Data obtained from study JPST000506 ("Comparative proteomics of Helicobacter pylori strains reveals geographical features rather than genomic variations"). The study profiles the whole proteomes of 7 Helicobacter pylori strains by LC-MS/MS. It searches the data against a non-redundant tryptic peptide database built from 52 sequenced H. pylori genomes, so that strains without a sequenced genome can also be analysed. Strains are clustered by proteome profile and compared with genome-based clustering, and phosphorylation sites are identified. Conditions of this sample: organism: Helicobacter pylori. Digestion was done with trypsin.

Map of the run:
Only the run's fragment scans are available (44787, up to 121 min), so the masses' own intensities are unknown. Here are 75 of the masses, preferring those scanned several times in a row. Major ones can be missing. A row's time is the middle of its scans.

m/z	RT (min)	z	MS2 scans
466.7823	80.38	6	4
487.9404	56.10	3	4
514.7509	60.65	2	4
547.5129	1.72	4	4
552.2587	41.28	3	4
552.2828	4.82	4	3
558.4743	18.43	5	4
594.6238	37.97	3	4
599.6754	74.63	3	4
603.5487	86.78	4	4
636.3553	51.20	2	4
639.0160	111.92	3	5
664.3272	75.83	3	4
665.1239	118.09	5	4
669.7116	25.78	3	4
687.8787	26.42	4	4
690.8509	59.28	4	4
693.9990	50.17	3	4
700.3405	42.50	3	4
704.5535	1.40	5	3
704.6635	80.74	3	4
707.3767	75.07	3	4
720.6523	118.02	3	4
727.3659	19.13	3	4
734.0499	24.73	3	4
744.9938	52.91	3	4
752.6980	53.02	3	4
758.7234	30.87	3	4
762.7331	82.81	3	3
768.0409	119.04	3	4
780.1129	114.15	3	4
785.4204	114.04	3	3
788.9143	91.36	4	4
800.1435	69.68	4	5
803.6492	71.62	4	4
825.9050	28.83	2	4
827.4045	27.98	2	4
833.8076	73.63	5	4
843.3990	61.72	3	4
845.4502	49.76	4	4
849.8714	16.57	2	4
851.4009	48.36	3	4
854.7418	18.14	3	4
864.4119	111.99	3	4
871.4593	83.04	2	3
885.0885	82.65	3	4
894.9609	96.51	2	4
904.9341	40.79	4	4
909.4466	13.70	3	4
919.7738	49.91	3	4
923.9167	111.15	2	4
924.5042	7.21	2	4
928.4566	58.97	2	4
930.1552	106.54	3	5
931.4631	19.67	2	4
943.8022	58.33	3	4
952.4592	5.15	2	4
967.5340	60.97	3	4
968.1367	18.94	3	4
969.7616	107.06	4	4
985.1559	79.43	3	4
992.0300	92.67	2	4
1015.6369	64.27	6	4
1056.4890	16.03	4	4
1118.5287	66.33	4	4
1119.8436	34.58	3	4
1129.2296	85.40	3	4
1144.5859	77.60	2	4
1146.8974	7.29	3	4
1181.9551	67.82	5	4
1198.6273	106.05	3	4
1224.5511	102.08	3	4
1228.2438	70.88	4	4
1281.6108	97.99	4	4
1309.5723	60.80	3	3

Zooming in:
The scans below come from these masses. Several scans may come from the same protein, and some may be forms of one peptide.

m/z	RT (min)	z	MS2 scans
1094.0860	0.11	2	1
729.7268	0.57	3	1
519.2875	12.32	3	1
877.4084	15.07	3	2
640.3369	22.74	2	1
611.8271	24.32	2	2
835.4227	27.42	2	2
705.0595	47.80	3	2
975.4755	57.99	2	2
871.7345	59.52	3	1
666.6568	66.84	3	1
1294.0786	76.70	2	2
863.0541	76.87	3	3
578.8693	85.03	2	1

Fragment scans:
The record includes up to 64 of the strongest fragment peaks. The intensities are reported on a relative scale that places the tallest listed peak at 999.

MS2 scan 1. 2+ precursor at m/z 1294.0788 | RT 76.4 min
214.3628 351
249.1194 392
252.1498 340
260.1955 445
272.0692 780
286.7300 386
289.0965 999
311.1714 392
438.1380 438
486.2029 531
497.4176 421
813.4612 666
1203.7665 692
Explained peaks: {"289.0965": "b2+", "272.0692": "b2-NH3+", "813.4612": "y6+", "486.2029": "b4-NH3+", "260.1955": "y2+"}
Call: QC[Carbamidomethyl]ITTENC[Carbamidomethyl]FDNYDLYLNYIK 60%
From: Acetone carboxylase subunit alpha (B0X64_08135, A0A293S2I2), if the peptide is right

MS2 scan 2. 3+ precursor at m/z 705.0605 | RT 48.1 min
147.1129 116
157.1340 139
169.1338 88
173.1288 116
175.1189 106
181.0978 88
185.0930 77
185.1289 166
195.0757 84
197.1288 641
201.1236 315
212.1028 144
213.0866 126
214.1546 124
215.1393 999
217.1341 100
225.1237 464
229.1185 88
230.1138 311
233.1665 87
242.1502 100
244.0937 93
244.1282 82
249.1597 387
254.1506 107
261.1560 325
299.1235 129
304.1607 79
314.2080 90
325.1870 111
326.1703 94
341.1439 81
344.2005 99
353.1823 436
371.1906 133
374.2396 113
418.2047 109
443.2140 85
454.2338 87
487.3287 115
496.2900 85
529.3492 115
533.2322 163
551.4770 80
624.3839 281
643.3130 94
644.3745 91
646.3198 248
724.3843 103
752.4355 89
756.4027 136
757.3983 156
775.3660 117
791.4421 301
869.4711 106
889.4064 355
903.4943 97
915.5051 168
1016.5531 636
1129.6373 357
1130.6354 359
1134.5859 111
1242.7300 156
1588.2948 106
Explained peaks: {"215.1393": "a2+", "1016.5531": "y8+", "225.1237": "b2-H2O+", "353.1823": "b3-H2O+", "1130.6354": "y9+ iso1", "1129.6373": "y9+", "261.1560": "y2+", "624.3839": "y5+", "915.5051": "y7+", "1242.7300": "y10+", "371.1906": "b3+", "147.1129": "y1+", "487.3287": "y4+", "374.2396": "y3+", "314.2080": "int(SLL)", "752.4355": "y6+", "454.2338": "b4-H2O+", "244.1282": "y2-NH3+"}
Call: ELQTQASLLLTYQHLINK 99%
From: Fibronectin-binding domain-containing protein (HGK51_07470, A0ABD7CF26)

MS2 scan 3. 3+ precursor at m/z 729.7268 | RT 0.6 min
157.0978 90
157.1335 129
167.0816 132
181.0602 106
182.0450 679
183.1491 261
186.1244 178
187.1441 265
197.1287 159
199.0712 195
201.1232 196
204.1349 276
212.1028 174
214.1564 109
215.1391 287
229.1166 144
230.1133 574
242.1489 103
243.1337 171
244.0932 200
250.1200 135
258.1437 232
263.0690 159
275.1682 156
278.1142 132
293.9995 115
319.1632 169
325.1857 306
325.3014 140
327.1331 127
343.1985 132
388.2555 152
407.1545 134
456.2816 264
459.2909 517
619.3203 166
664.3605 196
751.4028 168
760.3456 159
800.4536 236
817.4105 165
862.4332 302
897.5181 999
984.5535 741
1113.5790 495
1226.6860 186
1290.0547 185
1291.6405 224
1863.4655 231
Explained peaks: {"897.5181": "y8+", "984.5535": "y9+", "230.1133": "int(TQ)", "459.2909": "y4+", "1113.5790": "y10+", "325.1857": "b3-H2O+", "862.4332": "b7+", "215.1391": "b2+", "187.1441": "a2+", "456.2816": "b4+", "800.4536": "y7+", "258.1437": "y2-NH3+", "244.0932": "int(NE)", "201.1232": "int(EV-CO)", "1226.6860": "y11+", "212.1028": "int(PN)", "243.1337": "int(LE)", "197.1287": "b2-H2O+", "275.1682": "y2+", "388.2555": "y3+", "229.1166": "int(EV)", "250.1200": "int(YN-CO)", "407.1545": "int(YNE)", "278.1142": "int(YN)", "343.1985": "b3+", "214.1564": "int(QI-CO)", "242.1489": "int(QI)"}
Call: ITQIYNEVLESPNNIALQK 99%
From: 50S ribosomal protein L22 (HK440_03265, A0AAE7DU84)

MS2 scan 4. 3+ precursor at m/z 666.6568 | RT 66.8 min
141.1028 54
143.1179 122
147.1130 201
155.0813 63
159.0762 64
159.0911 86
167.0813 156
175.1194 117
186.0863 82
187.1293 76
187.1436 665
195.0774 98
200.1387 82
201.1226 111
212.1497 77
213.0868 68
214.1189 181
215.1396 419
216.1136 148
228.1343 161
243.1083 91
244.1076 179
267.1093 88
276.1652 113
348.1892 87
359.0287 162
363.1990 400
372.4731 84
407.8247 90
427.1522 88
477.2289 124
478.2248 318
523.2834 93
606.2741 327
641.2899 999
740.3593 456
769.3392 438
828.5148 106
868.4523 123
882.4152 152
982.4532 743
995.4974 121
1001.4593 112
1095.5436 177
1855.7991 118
Explained peaks: {"769.3392": "y6+", "606.2741": "y5+", "147.1130": "y1+", "882.4152": "y7+", "477.2289": "y4+", "995.4974": "y8+", "348.1892": "y3+"}
Call: EMSALQEVNLLYEENSK at M+1 90%
From: 50S ribosomal protein L22 (HK440_03265, A0AAE7DU84)

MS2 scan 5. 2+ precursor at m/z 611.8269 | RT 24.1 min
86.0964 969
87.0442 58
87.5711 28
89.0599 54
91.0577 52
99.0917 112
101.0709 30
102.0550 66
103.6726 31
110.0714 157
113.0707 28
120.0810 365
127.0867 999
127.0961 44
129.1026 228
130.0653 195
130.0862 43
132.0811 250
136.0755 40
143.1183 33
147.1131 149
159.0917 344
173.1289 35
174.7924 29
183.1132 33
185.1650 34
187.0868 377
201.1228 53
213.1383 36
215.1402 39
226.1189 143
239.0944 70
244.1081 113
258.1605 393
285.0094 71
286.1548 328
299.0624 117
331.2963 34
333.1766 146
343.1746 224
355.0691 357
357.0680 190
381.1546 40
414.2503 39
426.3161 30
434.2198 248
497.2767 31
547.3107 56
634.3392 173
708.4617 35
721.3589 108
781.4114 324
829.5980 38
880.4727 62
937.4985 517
Explained peaks: {"86.0964": "imm. L/I", "937.4985": "y9+", "258.1605": "a2+", "120.0810": "imm. F", "159.0917": "imm. W", "286.1548": "b2+", "781.4114": "y7+", "434.2198": "y4+", "129.1026": "y1-H2O+", "343.1746": "b3+", "634.3392": "y6+", "147.1131": "y1+", "333.1766": "y3+", "244.1081": "int(WG)", "102.0550": "imm. E", "880.4727": "y8+", "547.3107": "y5+", "201.1228": "int(SL)", "130.0862": "y1-NH3+", "215.1402": "int(LT)", "173.1289": "int(SL-CO)", "183.1132": "int(SL-H2O)"}
Call: VWGVFSLTGEK 99%
From: Aliphatic amidase (amiE, O25067)

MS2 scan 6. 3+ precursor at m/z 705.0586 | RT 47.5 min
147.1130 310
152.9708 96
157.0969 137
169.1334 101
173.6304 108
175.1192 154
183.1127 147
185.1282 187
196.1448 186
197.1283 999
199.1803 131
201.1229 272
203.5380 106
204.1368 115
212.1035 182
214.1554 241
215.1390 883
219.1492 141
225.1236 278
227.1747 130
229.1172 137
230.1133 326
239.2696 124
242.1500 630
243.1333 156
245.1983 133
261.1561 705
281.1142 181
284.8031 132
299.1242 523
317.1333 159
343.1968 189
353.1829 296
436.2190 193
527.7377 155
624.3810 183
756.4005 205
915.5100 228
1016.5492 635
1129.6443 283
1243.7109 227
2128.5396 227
Same precursor as scan 2. The peaks in common include that scan's y1+, y2+, y5+, y7+, y8+ and y9+.
Explained peaks: {"215.1390": "a2+", "261.1561": "y2+", "1016.5492": "y8+", "147.1130": "y1+", "353.1829": "b3-H2O+", "1129.6443": "y9+", "225.1236": "b2-H2O+", "915.5100": "y7+", "343.1968": "a3+", "624.3810": "y5+", "243.1333": "b2+"}
Call: ELQTQASLLLTYQHLINK 90%
From: Fibronectin-binding domain-containing protein (HGK51_07470, A0ABD7CF26)

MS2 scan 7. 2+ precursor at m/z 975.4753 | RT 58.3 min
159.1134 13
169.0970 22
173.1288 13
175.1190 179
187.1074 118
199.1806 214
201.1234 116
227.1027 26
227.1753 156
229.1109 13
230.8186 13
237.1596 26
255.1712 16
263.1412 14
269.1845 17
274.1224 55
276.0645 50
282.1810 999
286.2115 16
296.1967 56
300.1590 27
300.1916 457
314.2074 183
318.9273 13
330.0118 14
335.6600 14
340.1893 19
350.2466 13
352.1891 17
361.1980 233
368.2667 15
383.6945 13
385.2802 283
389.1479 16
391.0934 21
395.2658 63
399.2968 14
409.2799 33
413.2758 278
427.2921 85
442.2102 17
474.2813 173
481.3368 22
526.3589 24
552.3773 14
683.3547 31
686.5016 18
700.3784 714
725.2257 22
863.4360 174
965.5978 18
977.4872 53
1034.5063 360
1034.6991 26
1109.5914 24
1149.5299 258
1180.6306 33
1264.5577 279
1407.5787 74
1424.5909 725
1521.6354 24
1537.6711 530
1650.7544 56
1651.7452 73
Explained peaks: {"282.1810": "b3-H2O+", "1424.5909": "y11+", "700.3784": "y5+", "1537.6711": "y12+", "300.1916": "b3+", "1034.5063": "y8+", "385.2802": "a4+", "1264.5577": "y10+", "413.2758": "b4+", "1149.5299": "y9+", "361.1980": "y2+", "199.1806": "int(LI-CO)", "314.2074": "int(SLI)", "175.1190": "y1+", "863.4360": "y6+", "474.2813": "y3+", "227.1753": "int(LI)", "187.1074": "b2+", "201.1234": "int(SL)", "427.2921": "int(SLII)", "1651.7452": "y13+ iso1", "395.2658": "b4-H2O+", "296.1967": "int(SLI-H2O)", "1650.7544": "y13+", "274.1224": "int(IC[Carbamidomethyl])", "977.4872": "y7+", "276.0645": "int(C[Carbamidomethyl]D)", "683.3547": "y5-NH3+", "227.1027": "int(PE)", "526.3589": "b5+", "169.0970": "b2-H2O+", "391.0934": "int(C[Carbamidomethyl]DD)", "340.1893": "int(PEI)", "389.1479": "int(IC[Carbamidomethyl]D)", "159.1134": "a2+", "173.1288": "int(SL-CO)"}
Call: VSLIIC[Carbamidomethyl]DDGNYPEIWR 99%
From: Aliphatic amidase (amiE, O25067)

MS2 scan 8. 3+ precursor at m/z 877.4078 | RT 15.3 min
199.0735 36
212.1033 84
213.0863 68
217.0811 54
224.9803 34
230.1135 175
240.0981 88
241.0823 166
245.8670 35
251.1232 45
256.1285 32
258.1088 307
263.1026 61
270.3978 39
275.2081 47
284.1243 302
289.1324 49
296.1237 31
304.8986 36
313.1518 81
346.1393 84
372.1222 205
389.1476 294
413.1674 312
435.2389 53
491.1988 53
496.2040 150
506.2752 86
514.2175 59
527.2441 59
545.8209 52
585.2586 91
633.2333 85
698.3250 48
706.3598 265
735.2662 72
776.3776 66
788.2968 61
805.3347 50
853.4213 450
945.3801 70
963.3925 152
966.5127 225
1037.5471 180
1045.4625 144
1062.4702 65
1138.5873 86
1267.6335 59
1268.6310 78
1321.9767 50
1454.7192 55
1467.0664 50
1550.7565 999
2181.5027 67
Explained peaks: {"1550.7565": "y14+", "853.4213": "y7+", "413.1674": "int(PGEE)", "258.1088": "b2+", "284.1243": "int(PGE)", "389.1476": "b3+", "706.3598": "y6+", "966.5127": "y8+", "372.1222": "b3-NH3+", "1037.5471": "y9+", "230.1135": "a2+", "241.0823": "b2-NH3+", "963.3925": "b9-H2O+", "240.0981": "b2-H2O+", "506.2752": "y4+", "1138.5873": "y10+", "633.2333": "b5-H2O+", "1268.6310": "y11+ iso1", "735.2662": "b6-NH3+", "1062.4702": "b10-H2O+", "263.1026": "int(FD)", "1267.6335": "y11+", "514.2175": "int(PGEET)", "217.0811": "int(DT)", "435.2389": "y3+", "289.1324": "int(C[Carbamidomethyl]K)", "275.2081": "y2+", "199.0735": "int(DT-H2O)"}
Call: QEMFDTAASVPGEETAIFAEAC[Carbamidomethyl]KK 99%
From: Aliphatic amidase (amiE, O25067)

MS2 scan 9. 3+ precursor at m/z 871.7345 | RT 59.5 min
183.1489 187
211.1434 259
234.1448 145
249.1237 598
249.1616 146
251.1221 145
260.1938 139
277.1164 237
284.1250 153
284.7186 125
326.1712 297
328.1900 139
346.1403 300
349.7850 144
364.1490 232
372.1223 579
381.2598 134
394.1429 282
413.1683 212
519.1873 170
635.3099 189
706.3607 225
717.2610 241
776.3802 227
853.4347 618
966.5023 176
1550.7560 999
Compared with scan 8, the neutral mass is about 17.02 Da lighter. The peaks in common include that scan's y6+, y7+, y8+ and y14+. Moved by the same mass: scan 8's b3+ to 372.1223.
Explained peaks: {"1550.7560": "y14+", "853.4347": "y7+", "372.1223": "b3+", "346.1403": "int(FDT-H2O)", "394.1429": "int(MFD)", "717.2610": "b6-H2O+", "364.1490": "int(FDT)", "706.3607": "y6+", "413.1683": "int(PGEE)", "635.3099": "y5+", "966.5023": "y8+", "519.1873": "b4+", "284.1250": "int(PGE)"}
Call: [Gln->pyro-Glu]-QEMFDTAASVPGEETAIFAEAC[Carbamidomethyl]KK 90%
From: Aliphatic amidase (amiE, O25067)

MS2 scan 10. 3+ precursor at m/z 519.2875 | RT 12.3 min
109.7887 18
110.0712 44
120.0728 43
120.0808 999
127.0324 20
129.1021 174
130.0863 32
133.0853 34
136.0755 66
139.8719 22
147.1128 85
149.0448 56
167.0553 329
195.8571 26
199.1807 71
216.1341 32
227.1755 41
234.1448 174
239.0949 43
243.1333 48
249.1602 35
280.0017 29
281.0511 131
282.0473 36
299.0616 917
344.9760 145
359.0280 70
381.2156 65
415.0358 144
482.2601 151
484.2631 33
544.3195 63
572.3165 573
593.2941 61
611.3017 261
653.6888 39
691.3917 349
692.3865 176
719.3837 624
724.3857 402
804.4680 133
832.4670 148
Explained peaks: {"120.0808": "imm. F", "719.3837": "b7+", "572.3165": "b6+", "724.3857": "y6+", "691.3917": "a7+", "611.3017": "y5+", "129.1021": "y1-H2O+", "234.1448": "y2+", "482.2601": "y4+", "832.4670": "b8+", "804.4680": "a8+", "147.1128": "y1+", "199.1807": "int(LL-CO)", "381.2156": "y3+", "544.3195": "a6+", "593.2941": "y5-H2O+", "243.1333": "int(LE)", "227.1755": "int(LL)", "484.2631": "y8-NH3++", "130.0863": "y1-NH3+", "216.1341": "y2-H2O+"}
Call: RLSASGFLLETFSK 99%
From: Fibronectin-binding domain-containing protein (HGK51_07470, A0ABD7CF26)

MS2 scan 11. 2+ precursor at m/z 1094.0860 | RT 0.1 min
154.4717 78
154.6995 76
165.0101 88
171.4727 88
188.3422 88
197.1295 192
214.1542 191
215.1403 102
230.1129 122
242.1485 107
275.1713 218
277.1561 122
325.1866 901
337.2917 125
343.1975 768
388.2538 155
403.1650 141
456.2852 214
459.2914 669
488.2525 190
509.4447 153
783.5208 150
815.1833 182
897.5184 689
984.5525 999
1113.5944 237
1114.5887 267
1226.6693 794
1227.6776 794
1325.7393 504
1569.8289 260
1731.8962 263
Same neutral mass as scan 3, at another charge and at about the same time. The peaks in common include scan 3's b4+, y2+, y3+, y4+, y8+, y9+, y10+ and y11+.
Explained peaks: {"984.5525": "y9+", "325.1866": "b3-H2O+", "1226.6693": "y11+", "1227.6776": "y11+ iso1", "343.1975": "b3+", "897.5184": "y8+", "459.2914": "y4+", "1325.7393": "y12+", "1114.5887": "y10+ iso1", "1731.8962": "y15+", "1113.5944": "y10+", "275.1713": "y2+", "456.2852": "b4+", "197.1295": "b2-H2O+", "214.1542": "int(QI-CO)", "388.2538": "y3+", "230.1129": "int(TQ)", "277.1561": "int(IY)", "242.1485": "int(QI)", "215.1403": "b2+"}
Call: ITQIYNEVLESPNNIALQK 99%
From: 50S ribosomal protein L22 (HK440_03265, A0AAE7DU84)

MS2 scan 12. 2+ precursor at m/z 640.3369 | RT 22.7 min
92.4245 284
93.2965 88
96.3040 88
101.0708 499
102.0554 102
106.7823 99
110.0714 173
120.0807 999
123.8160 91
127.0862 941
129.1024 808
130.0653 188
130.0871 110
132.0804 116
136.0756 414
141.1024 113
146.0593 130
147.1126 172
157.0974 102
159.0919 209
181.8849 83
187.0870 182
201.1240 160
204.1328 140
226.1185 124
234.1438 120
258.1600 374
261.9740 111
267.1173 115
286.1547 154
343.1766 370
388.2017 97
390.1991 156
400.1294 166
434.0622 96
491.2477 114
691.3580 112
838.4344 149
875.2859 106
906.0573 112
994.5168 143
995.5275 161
Compared with scan 5, this peptide measures about 57.02 Da heavier. The peaks in common include scan 5's b2+, b3+ and y1+. Shifted by that mass: scan 5's y3+ to 390.1991, y4+ to 491.2477, y6+ to 691.3580, y7+ to 838.4344, y9+ to 994.5168.
Explained peaks: {"120.0807": "imm. F", "129.1024": "y1-H2O+", "258.1600": "a2+", "343.1766": "b3+", "159.0919": "imm. W", "147.1126": "y1+", "995.5275": "y9+ iso1", "390.1991": "y3+", "286.1547": "b2+", "838.4344": "y7+", "994.5168": "y9+", "491.2477": "y4+", "691.3580": "y6+", "130.0871": "y1-NH3+"}
Call: VWGVFSLTGE[Carbamidomethyl]K 75%
From: Aliphatic amidase (amiE, O25067), if the peptide is right

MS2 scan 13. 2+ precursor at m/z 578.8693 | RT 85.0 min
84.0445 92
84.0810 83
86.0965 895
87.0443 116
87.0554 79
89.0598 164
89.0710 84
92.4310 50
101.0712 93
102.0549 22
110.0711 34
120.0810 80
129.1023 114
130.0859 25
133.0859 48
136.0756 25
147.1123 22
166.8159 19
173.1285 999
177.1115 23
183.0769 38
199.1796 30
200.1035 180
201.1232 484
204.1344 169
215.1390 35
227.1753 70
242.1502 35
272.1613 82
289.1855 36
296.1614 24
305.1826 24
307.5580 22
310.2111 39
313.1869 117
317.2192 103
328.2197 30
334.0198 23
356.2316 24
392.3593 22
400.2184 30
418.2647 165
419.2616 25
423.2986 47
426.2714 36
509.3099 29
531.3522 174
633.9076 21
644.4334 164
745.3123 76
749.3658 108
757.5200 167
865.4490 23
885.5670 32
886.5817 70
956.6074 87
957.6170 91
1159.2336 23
Explained peaks: {"173.1285": "a2+", "86.0965": "imm. L/I", "201.1232": "b2+", "200.1035": "int(AQ)", "531.3522": "y5+", "204.1344": "y2+", "757.5200": "y7+", "418.2647": "y4+", "644.4334": "y6+", "313.1869": "int(LAQ)", "129.1023": "y1-H2O+", "317.2192": "y3+", "101.0712": "imm. Q", "84.0445": "imm. Q-NH3", "957.6170": "y9+ iso1", "956.6074": "y9+", "84.0810": "imm. K-NH3", "272.1613": "b3+", "227.1753": "int(LI)", "426.2714": "int(LAQL)", "242.1502": "int(QL)", "215.1390": "int(LT)", "885.5670": "y8+", "400.2184": "b4+", "199.1796": "int(LI-CO)", "130.0859": "y1-NH3+", "147.1123": "y1+"}
Call: SLAQLILTIGK 99%
From: Uncharacterized protein (EGW01_07410, A0A3N5CIB8)

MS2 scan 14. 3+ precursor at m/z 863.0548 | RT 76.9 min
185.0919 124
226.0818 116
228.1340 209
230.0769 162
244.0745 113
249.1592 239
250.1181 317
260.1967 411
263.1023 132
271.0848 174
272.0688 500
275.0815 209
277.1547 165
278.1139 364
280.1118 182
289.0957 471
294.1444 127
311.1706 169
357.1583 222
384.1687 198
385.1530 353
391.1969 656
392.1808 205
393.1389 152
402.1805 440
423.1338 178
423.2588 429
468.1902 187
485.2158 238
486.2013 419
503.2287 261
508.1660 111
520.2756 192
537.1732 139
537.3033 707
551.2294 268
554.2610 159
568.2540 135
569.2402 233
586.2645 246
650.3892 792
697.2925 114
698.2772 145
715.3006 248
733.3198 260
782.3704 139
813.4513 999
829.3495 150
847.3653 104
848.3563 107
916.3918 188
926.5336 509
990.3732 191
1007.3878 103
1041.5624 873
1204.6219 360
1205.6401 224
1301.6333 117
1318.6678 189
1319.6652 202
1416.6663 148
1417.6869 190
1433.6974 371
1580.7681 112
Explained peaks: {"813.4513": "y6+", "1041.5624": "y8+", "650.3892": "y5+", "537.3033": "y4+", "391.1969": "int(YLN)", "926.5336": "y7+", "272.0688": "b2-NH3+", "289.0957": "b2+", "402.1805": "b3+", "423.2588": "y3+", "486.2013": "b4-NH3+", "260.1967": "y2+", "1433.6974": "y11+", "278.1139": "int(NY)", "1204.6219": "y9+", "385.1530": "b3-NH3+", "250.1181": "int(NY-CO)", "503.2287": "b4+", "733.3198": "b6+", "715.3006": "b6-H2O+", "586.2645": "b5-H2O+", "249.1592": "int(LY-CO)", "485.2158": "b4-H2O+", "228.1340": "int(LN)", "275.0815": "int(NC[Carbamidomethyl])", "392.1808": "int(YDL)", "1319.6652": "y10+ iso1", "384.1687": "b3-H2O+", "520.2756": "y4-NH3+", "990.3732": "b8-NH3+", "1318.6678": "y10+", "423.1338": "int(C[Carbamidomethyl]FD)", "271.0848": "b2-H2O+", "277.1547": "int(LY)", "230.0769": "int(DN)", "554.2610": "int(YLNY)", "393.1389": "int(DNY)", "829.3495": "b7-H2O+", "1416.6663": "y11-NH3+", "537.1732": "int(NC[Carbamidomethyl]FD)", "782.3704": "y12-NH3++", "263.1023": "int(FD)", "1301.6333": "y10-NH3+", "1580.7681": "y12+", "508.1660": "int(DNYD)", "847.3653": "b7+", "1007.3878": "b8+"}
Call: QC[Carbamidomethyl]ITTENC[Carbamidomethyl]FDNYDLYLNYIK 99%
From: Acetone carboxylase subunit alpha (B0X64_08135, A0A293S2I2)

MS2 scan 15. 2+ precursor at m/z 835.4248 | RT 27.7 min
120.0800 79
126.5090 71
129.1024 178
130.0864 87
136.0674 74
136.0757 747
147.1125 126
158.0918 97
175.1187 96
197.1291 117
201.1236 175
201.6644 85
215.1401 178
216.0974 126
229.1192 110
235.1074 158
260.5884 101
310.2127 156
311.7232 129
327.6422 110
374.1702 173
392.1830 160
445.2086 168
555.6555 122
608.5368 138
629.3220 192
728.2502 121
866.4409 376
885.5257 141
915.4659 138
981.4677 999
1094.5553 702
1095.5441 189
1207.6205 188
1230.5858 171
Explained peaks: {"981.4677": "y9+", "136.0757": "imm. Y", "1094.5553": "y10+", "866.4409": "y8+", "215.1401": "int(TI)", "201.1236": "a2+", "374.1702": "b3-H2O+", "445.2086": "b4-H2O+", "392.1830": "b3+", "235.1074": "int(YA)", "197.1291": "int(TI-H2O)", "229.1192": "b2+", "158.0918": "y1-NH3+", "175.1187": "y1+", "120.0800": "imm. F"}
Call: EVYALLN[Deamidated]GSTIEGFR 99%
From: Replicative DNA helicase DnaB (dnaB, O25916)

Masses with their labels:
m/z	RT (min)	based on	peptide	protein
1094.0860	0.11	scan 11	ITQIYNEVLESPNNIALQK	50S ribosomal protein L22 (A0AAE7DU84)
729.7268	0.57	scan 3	ITQIYNEVLESPNNIALQK	50S ribosomal protein L22 (A0AAE7DU84)
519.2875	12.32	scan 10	RLSASGFLLETFSK	Fibronectin-binding domain-containing protein (A0ABD7CF26)
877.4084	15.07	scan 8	QEMFDTAASVPGEETAIFAEAC[Carbamidomethyl]KK	amiE
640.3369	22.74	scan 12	VWGVFSLTGE[Carbamidomethyl]K (uncertain)	amiE, if the peptide is right
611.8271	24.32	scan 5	VWGVFSLTGEK	amiE
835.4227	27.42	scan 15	EVYALLN[Deamidated]GSTIEGFR	dnaB
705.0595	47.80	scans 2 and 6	ELQTQASLLLTYQHLINK	Fibronectin-binding domain-containing protein (A0ABD7CF26)
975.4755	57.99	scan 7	VSLIIC[Carbamidomethyl]DDGNYPEIWR	amiE
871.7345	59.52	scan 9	[Gln->pyro-Glu]-QEMFDTAASVPGEETAIFAEAC[Carbamidomethyl]KK	amiE
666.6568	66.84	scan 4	EMSALQEVNLLYEENSK at M+1	50S ribosomal protein L22 (A0AAE7DU84)
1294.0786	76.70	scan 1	QC[Carbamidomethyl]ITTENC[Carbamidomethyl]FDNYDLYLNYIK (uncertain)	Acetone carboxylase subunit alpha (A0A293S2I2), if the peptide is right
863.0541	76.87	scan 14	QC[Carbamidomethyl]ITTENC[Carbamidomethyl]FDNYDLYLNYIK	Acetone carboxylase subunit alpha (A0A293S2I2)
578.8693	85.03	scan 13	SLAQLILTIGK	Uncharacterized protein (A0A3N5CIB8)

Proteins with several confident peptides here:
- Scans 2, 6 and 10: 2 peptides of Fibronectin-binding domain-containing protein (HGK51_07470, A0ABD7CF26). These scans cover residues 23-36 and 218-235 of its 435 residues.
- Scans 3, 4 and 11: 2 peptides of 50S ribosomal protein L22 (HK440_03265, A0AAE7DU84). These scans cover residues 66-84 and 148-164 of its 218 residues.
- Scans 5, 7, 8 and 9: 3 peptides of Aliphatic amidase (amiE, O25067). These scans cover residues 70-93, 96-106 and 160-175 of its 339 residues. Scan 12 may belong here too.